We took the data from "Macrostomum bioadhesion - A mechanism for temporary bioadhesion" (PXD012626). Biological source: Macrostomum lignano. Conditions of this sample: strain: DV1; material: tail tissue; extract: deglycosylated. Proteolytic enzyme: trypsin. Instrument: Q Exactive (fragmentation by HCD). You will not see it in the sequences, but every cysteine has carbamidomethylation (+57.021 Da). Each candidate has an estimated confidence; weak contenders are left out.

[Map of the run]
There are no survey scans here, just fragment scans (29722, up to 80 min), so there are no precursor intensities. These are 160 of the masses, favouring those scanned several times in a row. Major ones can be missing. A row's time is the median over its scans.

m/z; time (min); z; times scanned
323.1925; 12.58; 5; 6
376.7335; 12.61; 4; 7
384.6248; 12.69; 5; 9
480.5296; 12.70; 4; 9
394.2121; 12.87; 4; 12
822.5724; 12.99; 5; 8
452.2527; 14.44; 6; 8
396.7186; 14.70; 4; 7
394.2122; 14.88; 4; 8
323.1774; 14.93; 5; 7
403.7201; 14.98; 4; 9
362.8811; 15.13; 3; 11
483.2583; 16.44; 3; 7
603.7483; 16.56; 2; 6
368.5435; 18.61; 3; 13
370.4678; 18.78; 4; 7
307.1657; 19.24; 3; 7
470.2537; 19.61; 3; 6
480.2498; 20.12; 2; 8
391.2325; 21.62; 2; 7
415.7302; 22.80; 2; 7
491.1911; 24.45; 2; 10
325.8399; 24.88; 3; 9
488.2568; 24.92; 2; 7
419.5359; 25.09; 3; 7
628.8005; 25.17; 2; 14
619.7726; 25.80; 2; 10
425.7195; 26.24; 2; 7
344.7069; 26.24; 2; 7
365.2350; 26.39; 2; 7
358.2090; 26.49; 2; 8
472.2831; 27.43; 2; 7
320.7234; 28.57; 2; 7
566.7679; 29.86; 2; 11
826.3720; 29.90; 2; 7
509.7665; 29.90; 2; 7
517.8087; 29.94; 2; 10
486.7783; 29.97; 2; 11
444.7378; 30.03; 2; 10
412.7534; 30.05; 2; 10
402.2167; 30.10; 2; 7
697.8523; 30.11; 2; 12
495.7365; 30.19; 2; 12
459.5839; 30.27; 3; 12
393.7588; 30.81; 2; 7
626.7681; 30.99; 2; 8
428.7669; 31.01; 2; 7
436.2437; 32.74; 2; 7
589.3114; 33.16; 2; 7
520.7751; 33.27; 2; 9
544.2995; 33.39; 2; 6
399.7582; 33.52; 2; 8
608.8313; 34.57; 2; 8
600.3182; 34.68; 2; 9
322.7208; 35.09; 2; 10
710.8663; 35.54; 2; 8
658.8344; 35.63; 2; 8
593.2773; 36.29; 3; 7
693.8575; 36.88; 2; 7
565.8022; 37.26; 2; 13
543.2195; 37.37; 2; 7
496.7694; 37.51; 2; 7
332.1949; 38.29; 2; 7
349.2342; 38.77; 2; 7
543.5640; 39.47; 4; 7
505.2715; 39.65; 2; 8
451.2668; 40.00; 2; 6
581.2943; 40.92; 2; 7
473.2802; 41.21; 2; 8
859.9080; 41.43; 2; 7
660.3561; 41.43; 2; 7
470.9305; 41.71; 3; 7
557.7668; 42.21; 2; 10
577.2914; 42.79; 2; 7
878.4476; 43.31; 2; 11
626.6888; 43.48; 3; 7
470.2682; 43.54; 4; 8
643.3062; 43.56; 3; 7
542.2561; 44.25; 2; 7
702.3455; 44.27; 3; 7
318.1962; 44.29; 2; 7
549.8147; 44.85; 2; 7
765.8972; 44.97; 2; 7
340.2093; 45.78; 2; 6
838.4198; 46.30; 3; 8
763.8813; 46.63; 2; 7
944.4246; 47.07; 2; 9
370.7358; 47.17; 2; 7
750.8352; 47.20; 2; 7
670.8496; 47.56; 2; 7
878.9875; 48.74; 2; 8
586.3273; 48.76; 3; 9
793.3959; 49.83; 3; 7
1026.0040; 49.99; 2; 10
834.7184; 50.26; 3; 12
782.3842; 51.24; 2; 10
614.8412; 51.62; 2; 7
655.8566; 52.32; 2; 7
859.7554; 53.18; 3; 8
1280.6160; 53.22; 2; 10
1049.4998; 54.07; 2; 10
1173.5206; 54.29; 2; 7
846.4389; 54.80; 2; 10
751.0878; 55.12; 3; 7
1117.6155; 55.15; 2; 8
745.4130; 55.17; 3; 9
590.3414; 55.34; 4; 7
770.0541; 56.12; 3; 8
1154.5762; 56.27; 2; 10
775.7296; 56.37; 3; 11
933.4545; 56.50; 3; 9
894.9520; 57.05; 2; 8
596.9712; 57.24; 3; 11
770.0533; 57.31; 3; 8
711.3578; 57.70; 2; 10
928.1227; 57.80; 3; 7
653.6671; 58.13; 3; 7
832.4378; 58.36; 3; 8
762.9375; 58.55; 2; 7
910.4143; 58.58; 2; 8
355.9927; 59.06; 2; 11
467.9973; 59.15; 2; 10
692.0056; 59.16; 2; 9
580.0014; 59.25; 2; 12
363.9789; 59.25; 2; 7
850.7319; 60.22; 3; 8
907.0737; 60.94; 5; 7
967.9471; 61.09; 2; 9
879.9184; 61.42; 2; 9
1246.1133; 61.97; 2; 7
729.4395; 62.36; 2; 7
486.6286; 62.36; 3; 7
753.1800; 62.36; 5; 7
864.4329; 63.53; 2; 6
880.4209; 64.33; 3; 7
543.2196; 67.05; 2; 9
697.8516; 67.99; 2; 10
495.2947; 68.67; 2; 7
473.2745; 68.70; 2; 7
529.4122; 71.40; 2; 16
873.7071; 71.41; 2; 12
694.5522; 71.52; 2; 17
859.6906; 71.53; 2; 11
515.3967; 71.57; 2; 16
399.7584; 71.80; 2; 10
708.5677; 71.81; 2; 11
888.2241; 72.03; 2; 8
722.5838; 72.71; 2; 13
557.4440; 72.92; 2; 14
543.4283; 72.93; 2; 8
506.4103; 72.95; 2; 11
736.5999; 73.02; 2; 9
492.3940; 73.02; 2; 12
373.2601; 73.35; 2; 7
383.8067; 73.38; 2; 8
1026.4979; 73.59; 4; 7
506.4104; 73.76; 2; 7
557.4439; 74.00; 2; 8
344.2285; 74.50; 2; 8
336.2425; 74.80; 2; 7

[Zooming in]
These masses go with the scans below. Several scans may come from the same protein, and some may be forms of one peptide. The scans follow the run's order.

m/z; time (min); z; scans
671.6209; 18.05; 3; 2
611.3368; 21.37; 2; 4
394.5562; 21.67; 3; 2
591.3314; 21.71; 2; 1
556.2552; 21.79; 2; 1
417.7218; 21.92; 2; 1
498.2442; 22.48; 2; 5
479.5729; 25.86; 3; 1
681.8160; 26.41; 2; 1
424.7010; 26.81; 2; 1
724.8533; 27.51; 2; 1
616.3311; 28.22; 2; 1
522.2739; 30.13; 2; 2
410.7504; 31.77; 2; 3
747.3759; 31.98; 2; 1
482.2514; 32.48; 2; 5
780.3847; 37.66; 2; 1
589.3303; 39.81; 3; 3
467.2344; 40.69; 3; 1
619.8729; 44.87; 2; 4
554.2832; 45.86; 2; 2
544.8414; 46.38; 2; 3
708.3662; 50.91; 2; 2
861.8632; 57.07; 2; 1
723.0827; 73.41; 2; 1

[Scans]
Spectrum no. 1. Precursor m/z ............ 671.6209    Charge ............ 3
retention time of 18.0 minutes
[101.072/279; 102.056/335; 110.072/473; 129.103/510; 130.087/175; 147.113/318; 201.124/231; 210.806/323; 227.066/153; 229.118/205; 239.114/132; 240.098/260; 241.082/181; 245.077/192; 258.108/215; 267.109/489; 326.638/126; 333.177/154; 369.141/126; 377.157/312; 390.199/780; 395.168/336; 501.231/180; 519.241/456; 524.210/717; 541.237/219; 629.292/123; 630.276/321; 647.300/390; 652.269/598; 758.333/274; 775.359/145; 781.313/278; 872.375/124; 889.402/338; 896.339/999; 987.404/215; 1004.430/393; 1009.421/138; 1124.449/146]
Peptide matches:
#1 HEQEQEDLDNQQEGGEK [very high, 99%]
From: ANK_REP_REGION domain-containing protein (BOX15_Mlig001678g5, A0A267H5D2)
Assignments:
101.07 → Q immonium
102.06 → E immonium
110.07 → H immonium
129.10 → y1-H2O
130.09 → y1-NH3
147.11 → y1
201.12 → int. DL-CO
227.07 → int. ED-H2O
229.12 → int. DL
239.11 → a2
240.10 → int. EQ-H2O
245.08 → int. ED
258.11 → int. EQ
267.11 → b2
326.64 → b5(2+)
333.18 → y3
377.16 → b3-H2O
390.20 → y4
395.17 → b3
501.23 → y5-H2O
519.24 → y5
524.21 → b4
629.29 → y6-H2O
630.28 → y6-NH3
647.30 → y6
652.27 → b5
758.33 → y7-NH3
775.36 → y7
781.31 → b6
872.38 → y8-NH3
889.40 → y8
896.34 → b7
987.40 → y9-NH3
1004.43 → y9
1009.42 → b8
1124.45 → b9

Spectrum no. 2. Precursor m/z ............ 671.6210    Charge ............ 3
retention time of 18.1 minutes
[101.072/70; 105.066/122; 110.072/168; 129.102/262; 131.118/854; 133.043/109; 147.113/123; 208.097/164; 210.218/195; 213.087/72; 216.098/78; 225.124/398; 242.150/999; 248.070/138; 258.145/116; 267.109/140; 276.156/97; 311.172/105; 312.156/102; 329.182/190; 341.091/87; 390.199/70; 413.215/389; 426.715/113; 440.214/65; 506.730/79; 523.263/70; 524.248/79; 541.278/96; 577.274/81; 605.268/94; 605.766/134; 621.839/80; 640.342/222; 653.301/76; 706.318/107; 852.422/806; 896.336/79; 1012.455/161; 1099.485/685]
Same precursor as scan 1 and at about the same time. Recurring here: that scan's b2, b7, y1 and y4.
Peptide matches:
#1 HEQEQEDLDNQQEGGEK [high, 90%]
From: ANK_REP_REGION domain-containing protein (BOX15_Mlig001678g5, A0A267H5D2)
Assignments:
101.07 → Q immonium
110.07 → H immonium
129.10 → y1-H2O
147.11 → y1
258.15 → y2-H2O
267.11 → b2
276.16 → y2
390.20 → y4
896.34 → b7

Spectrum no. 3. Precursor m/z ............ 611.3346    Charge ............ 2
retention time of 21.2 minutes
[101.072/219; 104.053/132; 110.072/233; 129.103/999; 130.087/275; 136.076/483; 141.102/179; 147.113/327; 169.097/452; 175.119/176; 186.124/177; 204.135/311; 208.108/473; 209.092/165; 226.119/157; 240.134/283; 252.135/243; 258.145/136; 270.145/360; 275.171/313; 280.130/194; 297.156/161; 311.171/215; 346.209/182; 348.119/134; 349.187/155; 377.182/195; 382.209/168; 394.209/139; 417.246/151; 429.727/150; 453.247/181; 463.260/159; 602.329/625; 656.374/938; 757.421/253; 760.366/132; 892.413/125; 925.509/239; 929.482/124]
Peptide matches:
#1 QPAPATPAAAAAGK [very high, 99%]
From: Uncharacterized protein (BOX15_Mlig007915g1, A0A267H0X7)
Assignments:
101.07 → a1
129.10 → y1-H2O
130.09 → y1-NH3
141.10 → int. PA-CO
147.11 → y1
169.10 → int. PA
186.12 → y2-H2O
204.14 → y2
208.11 → b2-H2O
209.09 → b2-NH3
226.12 → b2
240.13 → int. APA
252.14 → int. PAT-H2O
258.15 → y3-NH3
270.15 → int. PAT
275.17 → y3
280.13 → b3-NH3
297.16 → b3
311.17 → int. PAAA
346.21 → y4
377.18 → b4-NH3
382.21 → int. PAAAA
394.21 → b4
417.25 → y5
453.25 → int. PAAAAA
463.26 → y11(2+)
602.33 → precursor-H2O(2+)
656.37 → y8
757.42 → y9
925.51 → y11
929.48 → b11-H2O

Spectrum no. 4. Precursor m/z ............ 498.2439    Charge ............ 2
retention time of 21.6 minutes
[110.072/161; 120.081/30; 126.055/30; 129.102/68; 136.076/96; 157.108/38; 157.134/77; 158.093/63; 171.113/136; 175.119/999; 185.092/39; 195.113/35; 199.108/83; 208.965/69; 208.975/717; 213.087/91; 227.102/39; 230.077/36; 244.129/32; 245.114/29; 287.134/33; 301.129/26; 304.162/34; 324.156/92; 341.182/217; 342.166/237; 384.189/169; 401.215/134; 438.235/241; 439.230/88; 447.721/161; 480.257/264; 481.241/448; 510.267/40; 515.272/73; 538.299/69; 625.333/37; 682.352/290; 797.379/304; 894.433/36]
Peptide matches:
#1 TPDGSVYTR [very high, 99%]
From: Uncharacterized protein (BOX15_Mlig007915g1, A0A267H0X7)
Assignments:
136.08 → Y immonium
157.11 → y1-H2O
158.09 → y1-NH3
171.11 → a2
175.12 → y1
185.09 → int. PD-CO
199.11 → b2
213.09 → int. PD
244.13 → int. GSV
304.16 → y5-H2O(2+)
439.23 → y3
447.72 → y8(2+)
538.30 → y4
625.33 → y5
682.35 → y6
797.38 → y7
894.43 → y8

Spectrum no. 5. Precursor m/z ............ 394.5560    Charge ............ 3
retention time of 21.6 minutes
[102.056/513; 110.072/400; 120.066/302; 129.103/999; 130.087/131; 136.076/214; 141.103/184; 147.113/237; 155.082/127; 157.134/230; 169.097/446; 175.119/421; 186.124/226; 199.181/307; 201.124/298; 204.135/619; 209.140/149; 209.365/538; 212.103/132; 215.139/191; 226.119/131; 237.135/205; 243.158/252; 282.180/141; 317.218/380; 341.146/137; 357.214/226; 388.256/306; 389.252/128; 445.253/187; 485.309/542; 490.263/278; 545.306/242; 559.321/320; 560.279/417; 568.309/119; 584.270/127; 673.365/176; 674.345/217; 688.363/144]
Peptide matches:
#1 IKDPNEPAIGK [very high, 99%]
From: ANK_REP_REGION domain-containing protein (BOX15_Mlig001678g5, A0A267H5D2)
Assignments:
102.06 → E immonium
129.10 → y1-H2O
130.09 → y1-NH3
147.11 → y1
186.12 → y2-H2O
204.14 → y2
243.16 → y5(2+)
282.18 → int. PAI
317.22 → y3
341.15 → int. PNE
357.21 → b3
388.26 → y4
485.31 → y5
568.31 → b5

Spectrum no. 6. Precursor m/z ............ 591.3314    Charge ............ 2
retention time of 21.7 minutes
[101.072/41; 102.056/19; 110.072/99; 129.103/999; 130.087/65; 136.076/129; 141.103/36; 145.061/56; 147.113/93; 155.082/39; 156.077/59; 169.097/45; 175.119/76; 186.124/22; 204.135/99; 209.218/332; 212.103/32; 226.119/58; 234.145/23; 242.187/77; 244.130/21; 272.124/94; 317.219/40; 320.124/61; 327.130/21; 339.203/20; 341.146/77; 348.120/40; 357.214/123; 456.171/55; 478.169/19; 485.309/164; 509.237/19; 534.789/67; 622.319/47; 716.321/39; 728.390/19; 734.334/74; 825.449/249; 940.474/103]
Same neutral mass as scan 5, in a different charge state and at about the same time. The peaks in common include that scan's b3, y1, y2, y3 and y5.
Peptide matches:
#1 IKDPNEPAIGK [very high, 99%]
From: ANK_REP_REGION domain-containing protein (BOX15_Mlig001678g5, A0A267H5D2)
Assignments:
102.06 → E immonium
129.10 → y1-H2O
130.09 → y1-NH3
147.11 → y1
186.12 → y2-H2O
204.14 → y2
242.19 → b2
317.22 → y3
327.13 → int. DPN
339.20 → b3-H2O
341.15 → int. PNE
357.21 → b3
456.17 → int. DPNE
485.31 → y5
509.24 → int. PNEPA
534.79 → y10(2+)
622.32 → int. PNEPAI
728.39 → y7
825.45 → y8
940.47 → y9

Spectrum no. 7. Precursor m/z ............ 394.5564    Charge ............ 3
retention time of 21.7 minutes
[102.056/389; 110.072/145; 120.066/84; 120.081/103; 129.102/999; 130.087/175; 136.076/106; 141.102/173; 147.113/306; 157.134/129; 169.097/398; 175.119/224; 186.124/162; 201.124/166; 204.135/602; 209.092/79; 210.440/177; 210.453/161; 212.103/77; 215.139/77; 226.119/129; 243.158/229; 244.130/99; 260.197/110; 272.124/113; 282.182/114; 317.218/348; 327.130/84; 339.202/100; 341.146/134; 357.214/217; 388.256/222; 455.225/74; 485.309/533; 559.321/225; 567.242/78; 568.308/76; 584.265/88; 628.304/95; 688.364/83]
The same neutral mass as scan 6, at another charge and at about the same time. The peaks in common include scan 6's b3, y1, y2, y3 and y5.
Peptide matches:
#1 IKDPNEPAIGK [very high, 99%]
From: ANK_REP_REGION domain-containing protein (BOX15_Mlig001678g5, A0A267H5D2)
Assignments:
102.06 → E immonium
129.10 → y1-H2O
130.09 → y1-NH3
147.11 → y1
186.12 → y2-H2O
204.14 → y2
243.16 → y5(2+)
282.18 → int. PAI
317.22 → y3
327.13 → int. DPN
339.20 → b3-H2O
341.15 → int. PNE
357.21 → b3
388.26 → y4
455.23 → int. KDPN
485.31 → y5
568.31 → b5

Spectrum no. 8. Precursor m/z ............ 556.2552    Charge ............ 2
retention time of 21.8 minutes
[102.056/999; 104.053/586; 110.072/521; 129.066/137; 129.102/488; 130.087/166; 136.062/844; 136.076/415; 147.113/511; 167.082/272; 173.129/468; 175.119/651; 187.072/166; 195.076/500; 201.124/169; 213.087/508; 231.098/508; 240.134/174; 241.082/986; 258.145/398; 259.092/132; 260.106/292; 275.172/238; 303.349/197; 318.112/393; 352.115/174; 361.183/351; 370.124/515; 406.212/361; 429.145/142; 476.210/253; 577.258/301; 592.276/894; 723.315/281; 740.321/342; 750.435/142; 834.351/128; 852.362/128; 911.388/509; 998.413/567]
Peptide matches:
#1 LSGNYTDADR [very high, 99%]
From: Uncharacterized protein (BOX15_Mlig016227g2, A0A267FLH1)
Assignments:
136.08 → Y immonium
173.13 → a2
175.12 → y1
201.12 → b2
240.13 → b3-H2O
258.15 → b3
361.18 → y3
476.21 → y4
577.26 → y5
740.32 → y6
911.39 → y8
998.41 → y9

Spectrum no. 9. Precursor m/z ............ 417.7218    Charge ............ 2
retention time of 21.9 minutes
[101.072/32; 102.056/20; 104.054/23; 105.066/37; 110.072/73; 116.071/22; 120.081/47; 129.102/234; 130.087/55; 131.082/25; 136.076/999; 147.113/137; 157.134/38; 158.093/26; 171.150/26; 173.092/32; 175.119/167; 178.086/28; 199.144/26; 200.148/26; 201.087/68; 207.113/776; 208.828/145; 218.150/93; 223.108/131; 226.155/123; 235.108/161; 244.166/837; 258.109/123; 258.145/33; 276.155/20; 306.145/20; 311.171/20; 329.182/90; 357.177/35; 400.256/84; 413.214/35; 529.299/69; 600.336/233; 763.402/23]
Peptide matches:
#1 AYAEGVPK [very high, 99%]
From: Citrate synthase (BOX15_Mlig020621g3, A0A267GLV3)
Assignments:
102.06 → E immonium
129.10 → y1-H2O
130.09 → y1-NH3
136.08 → Y immonium
147.11 → y1
173.09 → int. AE-CO
201.09 → int. AE
207.11 → a2
226.16 → y2-H2O
235.11 → b2
244.17 → y2
258.11 → int. AEG
306.15 → b3
357.18 → int. AEGV
400.26 → y4
529.30 → y5
600.34 → y6
763.40 → y7

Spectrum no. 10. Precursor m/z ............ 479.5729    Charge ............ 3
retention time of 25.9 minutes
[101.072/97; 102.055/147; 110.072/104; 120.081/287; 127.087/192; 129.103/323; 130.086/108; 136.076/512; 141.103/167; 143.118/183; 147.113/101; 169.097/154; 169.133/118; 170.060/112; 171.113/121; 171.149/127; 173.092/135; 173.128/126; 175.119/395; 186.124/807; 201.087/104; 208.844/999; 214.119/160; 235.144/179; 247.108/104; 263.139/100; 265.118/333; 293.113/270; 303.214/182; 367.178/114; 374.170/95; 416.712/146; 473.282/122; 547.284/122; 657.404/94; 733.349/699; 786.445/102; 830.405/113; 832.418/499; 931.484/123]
Peptide matches:
#1 NVEYVVGEDEKR [very high, 99%]
From: ANK_REP_REGION domain-containing protein (BOX15_Mlig001678g5, A0A267H5D2)
Assignments:
102.06 → E immonium
136.08 → Y immonium
175.12 → y1
186.12 → a2
214.12 → b2
235.14 → int. YV-CO
263.14 → int. YV
265.12 → int. EY-CO
293.11 → int. EY
303.21 → y2
367.18 → y6(2+)
416.71 → y7(2+)
547.28 → y4
733.35 → y6
832.42 → y7
931.48 → y8

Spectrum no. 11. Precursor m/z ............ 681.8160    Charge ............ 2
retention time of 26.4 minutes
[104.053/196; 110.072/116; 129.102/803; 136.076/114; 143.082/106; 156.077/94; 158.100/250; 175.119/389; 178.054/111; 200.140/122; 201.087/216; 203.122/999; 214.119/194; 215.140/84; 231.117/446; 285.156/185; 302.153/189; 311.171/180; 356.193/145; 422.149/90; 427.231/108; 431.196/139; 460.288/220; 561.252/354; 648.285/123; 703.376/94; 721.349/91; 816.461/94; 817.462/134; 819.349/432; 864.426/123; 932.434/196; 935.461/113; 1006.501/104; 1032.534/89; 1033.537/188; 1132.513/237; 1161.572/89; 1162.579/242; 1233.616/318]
Peptide matches:
#1 MVAEIGNSPSDDK [very high, 99%]
From: Citrate synthase (BOX15_Mlig020621g3, A0A267GLV3)
Assignments:
104.05 → M immonium
129.10 → y1-H2O
203.12 → a2
231.12 → b2
285.16 → int. IGN
302.15 → b3
431.20 → b4
561.25 → y5
648.29 → y6
819.35 → y8
932.43 → y9
1132.51 → y11

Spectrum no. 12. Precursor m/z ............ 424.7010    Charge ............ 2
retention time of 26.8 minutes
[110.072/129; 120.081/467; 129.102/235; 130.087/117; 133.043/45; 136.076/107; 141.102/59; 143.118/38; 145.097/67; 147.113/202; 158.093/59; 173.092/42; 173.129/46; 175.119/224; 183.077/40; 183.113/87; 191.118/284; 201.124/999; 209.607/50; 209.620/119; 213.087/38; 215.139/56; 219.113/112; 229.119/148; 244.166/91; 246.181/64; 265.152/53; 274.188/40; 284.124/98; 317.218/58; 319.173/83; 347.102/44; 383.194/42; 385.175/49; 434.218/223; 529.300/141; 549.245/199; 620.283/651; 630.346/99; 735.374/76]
Peptide matches:
#1 DLADCVR [very high, 99%]
From: ANK_REP_REGION domain-containing protein (BOX15_Mlig001678g5, A0A267H5D2)
Assignments:
133.04 → C(cam) immonium
158.09 → y1-NH3
175.12 → y1
201.12 → a2
229.12 → b2
274.19 → y2
347.10 → int. ADC
434.22 → y3
549.25 → y4
620.28 → y5

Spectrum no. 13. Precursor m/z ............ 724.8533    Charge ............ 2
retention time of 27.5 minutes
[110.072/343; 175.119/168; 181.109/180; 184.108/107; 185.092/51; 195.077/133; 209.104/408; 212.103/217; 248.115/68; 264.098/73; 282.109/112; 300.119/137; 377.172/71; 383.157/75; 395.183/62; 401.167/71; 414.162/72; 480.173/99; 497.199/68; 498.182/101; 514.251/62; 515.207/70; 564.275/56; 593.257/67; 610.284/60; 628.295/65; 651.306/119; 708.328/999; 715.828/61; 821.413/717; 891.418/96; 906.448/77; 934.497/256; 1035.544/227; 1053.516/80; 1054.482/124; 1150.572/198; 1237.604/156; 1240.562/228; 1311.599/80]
Peptide matches:
#1 NPSDTLIGSNSSTR [very high, 99%]
From: Uncharacterized protein (BOX15_Mlig007915g1, A0A267H0X7)
Assignments:
175.12 → y1
184.11 → a2
185.09 → int. PS
195.08 → b2-NH3
212.10 → b2
282.11 → b3-NH3
300.12 → int. PSD
401.17 → int. PSDT
414.16 → b4
497.20 → b5-H2O
498.18 → b5-NH3
514.25 → int. PSDTL
515.21 → b5
564.28 → y5
610.28 → b6-H2O
628.30 → b6
651.31 → y6
708.33 → y7
821.41 → y8
934.50 → y9
1035.54 → y10
1150.57 → y11
1237.60 → y12

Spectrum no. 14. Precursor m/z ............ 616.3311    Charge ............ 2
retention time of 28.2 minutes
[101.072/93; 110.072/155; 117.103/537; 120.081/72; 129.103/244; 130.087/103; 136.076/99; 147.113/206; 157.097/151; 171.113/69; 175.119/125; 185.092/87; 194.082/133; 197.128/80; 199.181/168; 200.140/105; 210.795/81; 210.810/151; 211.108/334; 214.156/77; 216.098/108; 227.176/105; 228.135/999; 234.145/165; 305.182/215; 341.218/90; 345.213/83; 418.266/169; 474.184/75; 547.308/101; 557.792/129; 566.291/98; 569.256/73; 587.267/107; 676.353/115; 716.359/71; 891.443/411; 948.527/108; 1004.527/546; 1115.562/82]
Peptide matches:
#1 VQLSQEELASK [very high, 99%]
From: Small nuclear ribonucleoprotein Sm D2 (BOX15_Mlig003102g1, A0A267G5Q1)
Assignments:
101.07 → Q immonium
129.10 → y1-H2O
130.09 → y1-NH3
147.11 → y1
200.14 → a2
211.11 → b2-NH3
216.10 → int. SQ
228.14 → b2
234.15 → y2
305.18 → y3
341.22 → b3
418.27 → y4
474.18 → int. SQEE
547.31 → y5
557.79 → y10-H2O(2+)
676.35 → y6
891.44 → y8
1004.53 → y9
1115.56 → y10-NH3

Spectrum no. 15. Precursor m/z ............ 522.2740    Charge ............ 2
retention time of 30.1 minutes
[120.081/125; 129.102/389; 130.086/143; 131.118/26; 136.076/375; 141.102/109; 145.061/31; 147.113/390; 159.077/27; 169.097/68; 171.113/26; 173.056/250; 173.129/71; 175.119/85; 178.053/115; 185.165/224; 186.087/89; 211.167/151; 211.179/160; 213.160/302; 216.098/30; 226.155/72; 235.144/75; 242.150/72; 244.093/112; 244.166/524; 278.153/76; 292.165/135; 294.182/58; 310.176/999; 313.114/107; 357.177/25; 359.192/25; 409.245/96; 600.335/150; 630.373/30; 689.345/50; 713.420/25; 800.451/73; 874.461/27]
Peptide matches:
#1 DGASIGAIDPK [very high, 99%]
From: Citrate synthase (BOX15_Mlig020621g3, A0A267GLV3)
Assignments:
129.10 → y1-H2O
130.09 → y1-NH3
145.06 → a2
147.11 → y1
173.06 → b2
216.10 → a3
226.16 → y2-H2O
242.15 → int. IGA
244.09 → b3
244.17 → y2
313.11 → b4-H2O
357.18 → int. GAID
359.19 → y3
600.34 → y6
713.42 → y7
800.45 → y8

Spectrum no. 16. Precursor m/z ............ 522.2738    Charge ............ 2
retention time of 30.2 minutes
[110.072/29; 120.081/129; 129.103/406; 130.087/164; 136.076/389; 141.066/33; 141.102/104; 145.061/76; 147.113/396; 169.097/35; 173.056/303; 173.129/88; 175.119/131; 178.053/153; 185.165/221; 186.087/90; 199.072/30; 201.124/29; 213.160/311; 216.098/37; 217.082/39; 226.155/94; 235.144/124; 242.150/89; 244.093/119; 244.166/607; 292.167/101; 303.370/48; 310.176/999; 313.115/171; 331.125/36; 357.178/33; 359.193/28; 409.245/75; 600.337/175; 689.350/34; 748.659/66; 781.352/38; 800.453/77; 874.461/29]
Same precursor as scan 15 and at about the same time. Shared peaks include scan 15's b2, b3, y1, y2, y3, y6 and y8.
Peptide matches:
#1 DGASIGAIDPK [very high, 99%]
From: Citrate synthase (BOX15_Mlig020621g3, A0A267GLV3)
Assignments:
129.10 → y1-H2O
130.09 → y1-NH3
145.06 → a2
147.11 → y1
173.06 → b2
216.10 → a3
226.16 → y2-H2O
242.15 → int. IGA
244.09 → b3
244.17 → y2
313.12 → b4-H2O
331.13 → b4
357.18 → int. GAID
359.19 → y3
600.34 → y6
800.45 → y8

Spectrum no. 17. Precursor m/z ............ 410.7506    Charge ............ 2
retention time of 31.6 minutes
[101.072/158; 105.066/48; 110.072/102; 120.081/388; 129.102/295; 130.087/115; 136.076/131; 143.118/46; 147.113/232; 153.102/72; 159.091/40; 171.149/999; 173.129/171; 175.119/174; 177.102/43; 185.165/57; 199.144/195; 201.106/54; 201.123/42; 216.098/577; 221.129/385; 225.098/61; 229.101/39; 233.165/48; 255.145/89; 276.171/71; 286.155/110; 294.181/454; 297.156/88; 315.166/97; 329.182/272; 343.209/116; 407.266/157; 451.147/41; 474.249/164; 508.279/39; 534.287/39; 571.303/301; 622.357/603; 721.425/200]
Peptide matches:
#1 VVSQIFK [very high, 98%]
From: Citrate synthase (BOX15_Mlig020621g3, A0A267GLV3)
Assignments:
101.07 → Q immonium
120.08 → F immonium
129.10 → y1-H2O
130.09 → y1-NH3
147.11 → y1
171.15 → a2
199.14 → b2
216.10 → int. SQ
276.17 → y2-H2O
294.18 → y2
297.16 → int. VSQ-H2O
315.17 → int. VSQ
329.18 → int. SQI
407.27 → y3
622.36 → y5
721.43 → y6

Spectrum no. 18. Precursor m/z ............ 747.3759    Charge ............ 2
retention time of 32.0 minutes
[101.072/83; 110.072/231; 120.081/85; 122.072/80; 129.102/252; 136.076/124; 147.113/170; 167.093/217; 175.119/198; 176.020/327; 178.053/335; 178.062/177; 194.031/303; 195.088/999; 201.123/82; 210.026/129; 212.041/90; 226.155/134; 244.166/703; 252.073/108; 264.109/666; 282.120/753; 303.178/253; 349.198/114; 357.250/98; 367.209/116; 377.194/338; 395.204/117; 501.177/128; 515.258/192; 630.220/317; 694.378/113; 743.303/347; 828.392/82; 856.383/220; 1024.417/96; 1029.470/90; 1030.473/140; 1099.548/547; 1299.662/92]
Peptide matches:
#1 GHSIPDCQEILPK [very high, 99%]
From: Citrate synthase (BOX15_Mlig020621g3, A0A267GLV3)
Assignments:
101.07 → Q immonium
110.07 → H immonium
129.10 → y1-H2O
147.11 → y1
167.09 → a2
195.09 → b2
201.12 → int. SI
226.16 → y2-H2O
244.17 → y2
264.11 → b3-H2O
282.12 → b3
357.25 → y3
367.21 → a4
377.19 → b4-H2O
395.20 → b4
501.18 → int. PDCQ
630.22 → int. PDCQE
743.30 → int. PDCQEI
1024.42 → b9
1099.55 → y9
1299.66 → y11

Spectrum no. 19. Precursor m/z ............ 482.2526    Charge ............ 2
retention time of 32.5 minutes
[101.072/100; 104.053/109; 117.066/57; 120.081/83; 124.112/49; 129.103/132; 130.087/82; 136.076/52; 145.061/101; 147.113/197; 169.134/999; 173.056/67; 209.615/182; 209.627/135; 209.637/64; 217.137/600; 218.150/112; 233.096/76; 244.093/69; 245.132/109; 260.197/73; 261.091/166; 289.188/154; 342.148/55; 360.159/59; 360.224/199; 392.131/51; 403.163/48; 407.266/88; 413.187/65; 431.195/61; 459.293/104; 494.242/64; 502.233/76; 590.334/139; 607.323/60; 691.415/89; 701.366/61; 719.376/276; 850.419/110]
Peptide matches:
#1 LMEMVAAAK [very high, 99%]
From: Citrate synthase (BOX15_Mlig020621g3, A0A267GLV3)
Assignments:
104.05 → M immonium
129.10 → y1-H2O
130.09 → y1-NH3
147.11 → y1
217.14 → a2
218.15 → y2
233.10 → int. ME-CO
245.13 → b2
261.09 → int. ME
289.19 → y3
342.15 → int. EMV-H2O
360.16 → int. EMV
360.22 → y4
392.13 → int. MEM
431.20 → int. EMVA
459.29 → y5
590.33 → y6
701.37 → y7-H2O
719.38 → y7
850.42 → y8

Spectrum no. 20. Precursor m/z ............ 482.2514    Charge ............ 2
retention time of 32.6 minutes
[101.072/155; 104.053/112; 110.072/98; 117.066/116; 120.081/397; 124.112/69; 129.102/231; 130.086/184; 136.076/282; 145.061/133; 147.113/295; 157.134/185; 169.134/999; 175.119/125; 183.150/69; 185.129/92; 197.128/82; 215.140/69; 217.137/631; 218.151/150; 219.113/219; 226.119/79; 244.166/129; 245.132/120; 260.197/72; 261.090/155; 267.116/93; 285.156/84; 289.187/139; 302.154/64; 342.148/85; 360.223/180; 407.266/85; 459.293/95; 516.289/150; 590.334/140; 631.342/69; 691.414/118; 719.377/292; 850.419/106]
The same precursor as scan 19 and at about the same time. The peaks in common include scan 19's y1, y2, y3, y4, y5, y6, y7 and y8.
Peptide matches:
#1 LMEMVAAAK [high, 90%]
From: Citrate synthase (BOX15_Mlig020621g3, A0A267GLV3)
Assignments:
104.05 → M immonium
129.10 → y1-H2O
130.09 → y1-NH3
147.11 → y1
217.14 → a2
218.15 → y2
245.13 → b2
289.19 → y3
302.15 → int. MVA
360.22 → y4
459.29 → y5
590.33 → y6
719.38 → y7
850.42 → y8

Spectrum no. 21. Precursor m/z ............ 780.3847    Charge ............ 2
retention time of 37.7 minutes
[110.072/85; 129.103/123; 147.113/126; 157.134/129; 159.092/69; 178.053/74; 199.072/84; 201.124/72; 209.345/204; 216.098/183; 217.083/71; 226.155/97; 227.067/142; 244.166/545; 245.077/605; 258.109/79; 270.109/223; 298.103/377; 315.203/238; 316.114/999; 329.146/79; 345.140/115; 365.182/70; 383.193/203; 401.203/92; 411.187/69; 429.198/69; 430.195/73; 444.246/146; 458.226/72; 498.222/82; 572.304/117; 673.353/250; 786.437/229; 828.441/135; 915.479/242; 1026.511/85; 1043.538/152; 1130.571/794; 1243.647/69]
Peptide matches:
#1 EDAISQELTQEAPK via the M+1 peak [very high, 99%]
From: Translocon-associated protein subunit gamma (A0A1I8HH84)
Assignments:
129.10 → y1-H2O
147.11 → y1
201.12 → int. IS
216.10 → int. SQ
217.08 → a2
226.16 → y2-H2O
227.07 → b2-H2O
244.17 → y2
245.08 → b2
258.11 → int. QE
298.10 → b3-H2O
315.20 → y3
316.11 → b3
329.15 → int. QEA
345.14 → int. SQE
401.20 → a4
411.19 → b4-H2O
429.20 → b4
430.20 → int. TQEA
444.25 → y4
458.23 → int. ISQE
498.22 → b5-H2O
572.30 → y5
673.35 → y6
786.44 → y7
915.48 → y8
1026.51 → y9-NH3
1043.54 → y9
1130.57 → y10
1243.65 → y11

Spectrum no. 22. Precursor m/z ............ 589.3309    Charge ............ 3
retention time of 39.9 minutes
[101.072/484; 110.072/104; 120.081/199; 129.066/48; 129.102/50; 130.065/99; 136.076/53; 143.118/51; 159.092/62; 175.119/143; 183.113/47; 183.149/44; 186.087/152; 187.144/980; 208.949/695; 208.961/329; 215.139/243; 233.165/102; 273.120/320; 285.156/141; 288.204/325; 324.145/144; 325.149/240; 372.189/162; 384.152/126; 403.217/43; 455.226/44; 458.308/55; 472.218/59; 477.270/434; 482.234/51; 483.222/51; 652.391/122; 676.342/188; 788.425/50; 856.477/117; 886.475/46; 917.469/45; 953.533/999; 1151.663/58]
Peptide matches:
#1 TLQSGQVVPGFGHAVLR [very high, 99%]
From: Citrate synthase (BOX15_Mlig020621g3, A0A267GLV3)
Assignments:
101.07 → Q immonium
110.07 → H immonium
120.08 → F immonium
175.12 → y1
186.09 → int. GQ
187.14 → a2
215.14 → b2
273.12 → int. QSG
285.16 → int. GQV
288.20 → y2
372.19 → int. SGQV
458.31 → y4
477.27 → y9(2+)
652.39 → y6
856.48 → y8
953.53 → y9
1151.66 → y11

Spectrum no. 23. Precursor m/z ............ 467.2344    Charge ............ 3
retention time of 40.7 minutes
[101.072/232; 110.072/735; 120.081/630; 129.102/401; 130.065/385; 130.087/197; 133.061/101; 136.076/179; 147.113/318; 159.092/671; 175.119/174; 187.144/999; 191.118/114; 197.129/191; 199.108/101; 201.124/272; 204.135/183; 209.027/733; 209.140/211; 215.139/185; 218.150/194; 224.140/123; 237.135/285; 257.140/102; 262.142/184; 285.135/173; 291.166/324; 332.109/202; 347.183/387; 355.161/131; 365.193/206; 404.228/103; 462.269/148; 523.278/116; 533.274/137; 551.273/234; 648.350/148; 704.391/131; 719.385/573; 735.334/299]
Peptide matches:
#1 HVQWISDEWAK via the M+1 peak [very high, 99%]
From: Citrate synthase (BOX15_Mlig020621g3, A0A267GLV3)
Assignments:
101.07 → Q immonium
110.07 → H immonium
129.10 → y1-H2O
130.09 → y1-NH3
147.11 → y1
159.09 → W immonium
201.12 → y2-NH3
209.14 → a2
218.15 → y2
237.14 → b2
332.11 → int. SDE
347.18 → b3-H2O
365.19 → b3
404.23 → y3
523.28 → a4
533.27 → y4
551.27 → b4
735.33 → y6

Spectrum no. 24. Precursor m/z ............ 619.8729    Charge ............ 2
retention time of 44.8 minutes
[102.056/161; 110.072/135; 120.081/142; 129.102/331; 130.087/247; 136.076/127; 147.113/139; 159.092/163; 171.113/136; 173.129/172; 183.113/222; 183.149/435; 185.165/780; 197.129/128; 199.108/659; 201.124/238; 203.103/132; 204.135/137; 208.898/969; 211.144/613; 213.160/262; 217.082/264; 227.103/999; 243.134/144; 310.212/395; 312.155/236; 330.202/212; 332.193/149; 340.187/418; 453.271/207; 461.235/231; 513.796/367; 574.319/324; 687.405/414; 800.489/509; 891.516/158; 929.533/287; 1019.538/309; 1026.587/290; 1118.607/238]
Peptide matches:
#1 IVPEILLEQGK [very high, 99%]
From: Citrate synthase (BOX15_Mlig020621g3, A0A267GLV3)
Assignments:
102.06 → E immonium
129.10 → y1-H2O
130.09 → y1-NH3
147.11 → y1
185.17 → a2
204.14 → y2
213.16 → b2
310.21 → b3
332.19 → y3
340.19 → int. PEI
453.27 → int. PEIL
461.24 → y4
513.80 → y9(2+)
574.32 → y5
687.41 → y6
800.49 → y7
929.53 → y8
1026.59 → y9

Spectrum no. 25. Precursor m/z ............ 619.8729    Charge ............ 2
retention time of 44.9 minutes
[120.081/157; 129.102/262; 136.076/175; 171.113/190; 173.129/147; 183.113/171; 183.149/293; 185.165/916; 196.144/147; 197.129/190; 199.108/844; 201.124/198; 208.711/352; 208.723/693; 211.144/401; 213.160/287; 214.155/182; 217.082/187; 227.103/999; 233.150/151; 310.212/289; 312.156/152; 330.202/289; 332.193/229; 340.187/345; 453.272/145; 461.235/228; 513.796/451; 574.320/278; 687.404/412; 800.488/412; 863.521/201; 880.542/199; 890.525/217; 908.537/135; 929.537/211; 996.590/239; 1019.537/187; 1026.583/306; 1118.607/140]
Same precursor as scan 24 and at about the same time. The peaks in common include scan 24's y3, y4, y5, y6, y7, y8, y9 and y9(2+).
Peptide matches:
#1 IVPEILLEQGK [very high, 99%]
From: Citrate synthase (BOX15_Mlig020621g3, A0A267GLV3)
Assignments:
129.10 → y1-H2O
185.17 → a2
213.16 → b2
310.21 → b3
332.19 → y3
340.19 → int. PEI
453.27 → int. PEIL
461.24 → y4
513.80 → y9(2+)
574.32 → y5
687.40 → y6
800.49 → y7
929.54 → y8
1026.58 → y9

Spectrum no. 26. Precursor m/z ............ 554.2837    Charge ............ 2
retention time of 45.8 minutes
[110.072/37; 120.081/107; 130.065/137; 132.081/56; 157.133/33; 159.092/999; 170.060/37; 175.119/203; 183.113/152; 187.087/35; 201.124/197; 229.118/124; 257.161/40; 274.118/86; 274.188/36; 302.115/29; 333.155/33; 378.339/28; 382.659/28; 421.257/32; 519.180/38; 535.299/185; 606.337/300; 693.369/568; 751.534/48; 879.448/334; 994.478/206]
Peptide matches:
#1 LDWSANFVR [very high, 99%]
From: Citrate synthase (BOX15_Mlig020621g3, A0A267GLV3)
Assignments:
120.08 → F immonium
159.09 → W immonium
175.12 → y1
201.12 → a2
229.12 → b2
257.16 → y2-NH3
274.12 → int. WS
274.19 → y2
302.12 → int. DW
333.16 → int. ANF
421.26 → y3
535.30 → y4
606.34 → y5
693.37 → y6
879.45 → y7
994.48 → y8

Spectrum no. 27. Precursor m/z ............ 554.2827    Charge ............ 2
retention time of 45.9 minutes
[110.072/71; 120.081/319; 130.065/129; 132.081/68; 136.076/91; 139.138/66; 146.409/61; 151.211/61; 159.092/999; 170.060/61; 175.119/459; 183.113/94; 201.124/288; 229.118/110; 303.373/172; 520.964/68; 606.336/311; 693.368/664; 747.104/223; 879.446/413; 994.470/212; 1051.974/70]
Same precursor as scan 26 and at about the same time. Shared peaks include that scan's b2, y1, y5, y6, y7 and y8.
Peptide matches:
#1 LDWSANFVR [very high, 99%]
From: Citrate synthase (BOX15_Mlig020621g3, A0A267GLV3)
Assignments:
120.08 → F immonium
159.09 → W immonium
175.12 → y1
201.12 → a2
229.12 → b2
606.34 → y5
693.37 → y6
879.45 → y7
994.47 → y8

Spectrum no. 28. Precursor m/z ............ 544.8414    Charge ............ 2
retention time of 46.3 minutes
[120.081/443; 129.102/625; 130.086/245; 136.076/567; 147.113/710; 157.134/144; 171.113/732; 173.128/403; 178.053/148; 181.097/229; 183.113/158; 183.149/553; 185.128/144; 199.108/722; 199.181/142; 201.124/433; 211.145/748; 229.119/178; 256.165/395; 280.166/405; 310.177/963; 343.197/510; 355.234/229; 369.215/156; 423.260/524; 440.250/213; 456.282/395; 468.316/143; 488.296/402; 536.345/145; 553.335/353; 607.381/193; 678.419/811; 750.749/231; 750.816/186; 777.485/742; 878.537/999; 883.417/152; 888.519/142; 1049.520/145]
Peptide matches:
#1 LPTVAAIIYK [very high, 99%]
From: Citrate synthase (BOX15_Mlig020621g3, A0A267GLV3)
Assignments:
129.10 → y1-H2O
130.09 → y1-NH3
136.08 → Y immonium
147.11 → y1
157.13 → int. AI-CO
171.11 → int. VA
173.13 → int. TV-CO
181.10 → int. PT-H2O
183.11 → int. TV-H2O
183.15 → a2
185.13 → int. AI
199.11 → int. PT
201.12 → int. TV
211.15 → b2
256.17 → int. AAI
310.18 → y2
343.20 → int. TVAA
355.23 → int. VAAI
369.22 → int. PTVA
423.26 → y3
440.25 → int. PTVAA
488.30 → y9(2+)
536.35 → y4
553.34 → b6
607.38 → y5
678.42 → y6
777.49 → y7
878.54 → y8

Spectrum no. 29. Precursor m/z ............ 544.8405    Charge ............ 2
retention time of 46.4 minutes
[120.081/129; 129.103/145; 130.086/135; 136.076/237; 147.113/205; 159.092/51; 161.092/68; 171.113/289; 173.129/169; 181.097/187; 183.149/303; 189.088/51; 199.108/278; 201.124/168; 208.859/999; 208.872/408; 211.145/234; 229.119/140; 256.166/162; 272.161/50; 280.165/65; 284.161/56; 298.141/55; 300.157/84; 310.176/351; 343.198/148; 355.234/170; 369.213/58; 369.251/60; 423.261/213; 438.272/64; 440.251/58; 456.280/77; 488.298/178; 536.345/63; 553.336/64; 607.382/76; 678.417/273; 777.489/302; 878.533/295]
The same precursor as scan 28 and at about the same time. The peaks in common include that scan's y2, y3, y4, y5, y6, y7, y8 and y9(2+).
Peptide matches:
#1 LPTVAAIIYK [very high, 99%]
From: Citrate synthase (BOX15_Mlig020621g3, A0A267GLV3)
Assignments:
129.10 → y1-H2O
130.09 → y1-NH3
136.08 → Y immonium
147.11 → y1
171.11 → int. VA
173.13 → int. TV-CO
181.10 → int. PT-H2O
183.15 → a2
199.11 → int. PT
201.12 → int. TV
211.15 → b2
256.17 → int. AAI
272.16 → int. TVA
310.18 → y2
343.20 → int. TVAA
355.23 → int. VAAI
369.21 → int. PTVA
369.25 → int. AAII
423.26 → y3
440.25 → int. PTVAA
488.30 → y9(2+)
536.35 → y4
553.34 → b6
607.38 → y5
678.42 → y6
777.49 → y7
878.53 → y8

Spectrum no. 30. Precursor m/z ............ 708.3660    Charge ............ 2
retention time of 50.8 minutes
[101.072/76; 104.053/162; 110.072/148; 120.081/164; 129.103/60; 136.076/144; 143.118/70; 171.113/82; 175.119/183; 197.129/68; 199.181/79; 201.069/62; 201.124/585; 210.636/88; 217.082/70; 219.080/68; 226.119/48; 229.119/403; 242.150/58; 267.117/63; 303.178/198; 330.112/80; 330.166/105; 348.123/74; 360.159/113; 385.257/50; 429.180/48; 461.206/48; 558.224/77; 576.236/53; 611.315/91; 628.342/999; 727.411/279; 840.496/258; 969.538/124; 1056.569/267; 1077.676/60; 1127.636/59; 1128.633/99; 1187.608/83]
Peptide matches:
#1 DIMSELVPVEQR [very high, 99%]
From: Citrate synthase (BOX15_Mlig020621g3, A0A267GLV3)
Assignments:
101.07 → Q immonium
104.05 → M immonium
175.12 → y1
197.13 → int. VP
201.07 → int. MS-H2O
201.12 → a2
217.08 → int. SE
219.08 → int. MS
229.12 → b2
303.18 → y2
330.11 → int. MSE-H2O
330.17 → int. SEL
348.12 → int. MSE
360.16 → b3
429.18 → b4-H2O
461.21 → int. IMSE
558.22 → b5-H2O
576.24 → b5
611.32 → y5-NH3
628.34 → y5
727.41 → y6
840.50 → y7
969.54 → y8
1056.57 → y9
1187.61 → y10

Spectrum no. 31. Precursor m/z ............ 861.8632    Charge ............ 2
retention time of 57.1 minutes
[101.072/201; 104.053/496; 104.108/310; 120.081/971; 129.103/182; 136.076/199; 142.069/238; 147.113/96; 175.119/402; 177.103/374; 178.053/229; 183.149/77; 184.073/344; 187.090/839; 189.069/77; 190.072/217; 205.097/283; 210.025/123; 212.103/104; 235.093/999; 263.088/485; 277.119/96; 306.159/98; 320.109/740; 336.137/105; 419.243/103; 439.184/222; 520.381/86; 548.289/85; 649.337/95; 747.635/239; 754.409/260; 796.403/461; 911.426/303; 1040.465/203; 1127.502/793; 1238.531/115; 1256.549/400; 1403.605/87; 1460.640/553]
Peptide matches:
#1 MMGFESEDFTELMR [very high, 99%]
From: Citrate synthase (BOX15_Mlig020621g3, A0A267GLV3)
Assignments:
104.05 → M immonium
120.08 → F immonium
175.12 → y1
177.10 → int. GF-CO
189.07 → int. MG
205.10 → int. GF
235.09 → a2
263.09 → b2
277.12 → int. FE
306.16 → y2
320.11 → b3
336.14 → int. MGF
419.24 → y3
548.29 → y4
649.34 → y5
796.40 → y6
911.43 → y7
1040.47 → y8
1127.50 → y9
1238.53 → y10-H2O
1256.55 → y10
1403.61 → y11
1460.64 → y12

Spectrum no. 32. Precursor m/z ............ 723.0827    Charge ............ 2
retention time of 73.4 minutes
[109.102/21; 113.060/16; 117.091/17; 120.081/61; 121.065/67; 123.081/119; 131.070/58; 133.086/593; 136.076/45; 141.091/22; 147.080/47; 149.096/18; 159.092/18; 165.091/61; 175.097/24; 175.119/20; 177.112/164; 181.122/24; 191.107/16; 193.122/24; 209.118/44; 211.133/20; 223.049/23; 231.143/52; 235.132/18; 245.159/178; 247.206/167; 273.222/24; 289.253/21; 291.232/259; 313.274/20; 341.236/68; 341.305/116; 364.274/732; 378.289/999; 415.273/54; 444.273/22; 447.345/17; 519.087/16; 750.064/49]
Peptide matches: not identified

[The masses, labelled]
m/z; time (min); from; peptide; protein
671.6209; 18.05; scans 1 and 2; HEQEQEDLDNQQEGGEK; ANK_REP_REGION domain-containing protein (A0A267H5D2)
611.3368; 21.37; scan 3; QPAPATPAAAAAGK; Uncharacterized protein (A0A267H0X7)
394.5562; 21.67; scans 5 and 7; IKDPNEPAIGK; ANK_REP_REGION domain-containing protein (A0A267H5D2)
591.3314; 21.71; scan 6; IKDPNEPAIGK; ANK_REP_REGION domain-containing protein (A0A267H5D2)
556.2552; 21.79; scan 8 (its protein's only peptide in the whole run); LSGNYTDADR; Uncharacterized protein (A0A267FLH1) (rests on one peptide)
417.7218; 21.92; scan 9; AYAEGVPK; Citrate synthase (A0A267GLV3)
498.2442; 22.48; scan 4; TPDGSVYTR; Uncharacterized protein (A0A267H0X7)
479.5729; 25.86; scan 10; NVEYVVGEDEKR; ANK_REP_REGION domain-containing protein (A0A267H5D2)
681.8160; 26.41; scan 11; MVAEIGNSPSDDK; Citrate synthase (A0A267GLV3)
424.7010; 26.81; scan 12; DLADCVR; ANK_REP_REGION domain-containing protein (A0A267H5D2)
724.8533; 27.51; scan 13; NPSDTLIGSNSSTR; Uncharacterized protein (A0A267H0X7)
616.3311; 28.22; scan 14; VQLSQEELASK; Small nuclear ribonucleoprotein Sm D2 (A0A267G5Q1)
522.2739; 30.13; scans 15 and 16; DGASIGAIDPK; Citrate synthase (A0A267GLV3)
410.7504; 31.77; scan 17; VVSQIFK; Citrate synthase (A0A267GLV3)
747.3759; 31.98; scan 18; GHSIPDCQEILPK; Citrate synthase (A0A267GLV3)
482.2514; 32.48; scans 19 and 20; LMEMVAAAK; Citrate synthase (A0A267GLV3)
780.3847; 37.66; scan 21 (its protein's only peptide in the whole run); EDAISQELTQEAPK via the M+1 peak; Translocon-associated protein subunit gamma (A0A1I8HH84) (rests on one peptide)
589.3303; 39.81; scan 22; TLQSGQVVPGFGHAVLR; Citrate synthase (A0A267GLV3)
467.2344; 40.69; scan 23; HVQWISDEWAK via the M+1 peak; Citrate synthase (A0A267GLV3)
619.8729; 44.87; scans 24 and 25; IVPEILLEQGK; Citrate synthase (A0A267GLV3)
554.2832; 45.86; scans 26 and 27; LDWSANFVR; Citrate synthase (A0A267GLV3)
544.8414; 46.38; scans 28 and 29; LPTVAAIIYK; Citrate synthase (A0A267GLV3)
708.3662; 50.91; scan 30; DIMSELVPVEQR; Citrate synthase (A0A267GLV3)
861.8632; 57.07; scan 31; MMGFESEDFTELMR; Citrate synthase (A0A267GLV3)
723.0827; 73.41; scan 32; not assigned; -

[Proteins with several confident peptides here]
- Scans 1, 2, 5, 6, 7, 10 and 12: 4 peptides of ANK_REP_REGION domain-containing protein (BOX15_Mlig001678g5, A0A267H5D2). These scans cover residues 1504-1514, 1581-1587, 1657-1668 and 1824-1840 of its 1984 residues.
- Scans 3, 4 and 13: 3 peptides of Uncharacterized protein (BOX15_Mlig007915g1, A0A267H0X7). These scans cover residues 172-185, 193-206 and 222-230 of its 237 residues.
- Scans 9, 11, 15, 16, 17, 18, 19, 20, 22, 23, 24, 25, 26, 27, 28, 29, 30 and 31: 13 peptides of Citrate synthase (BOX15_Mlig020621g3, A0A267GLV3). These scans cover residues 39-50, 99-111, 137-147, 188-195, 213-222, 227-260, 319-331, 339-355, 380-397 and 461-469 of its 470 residues.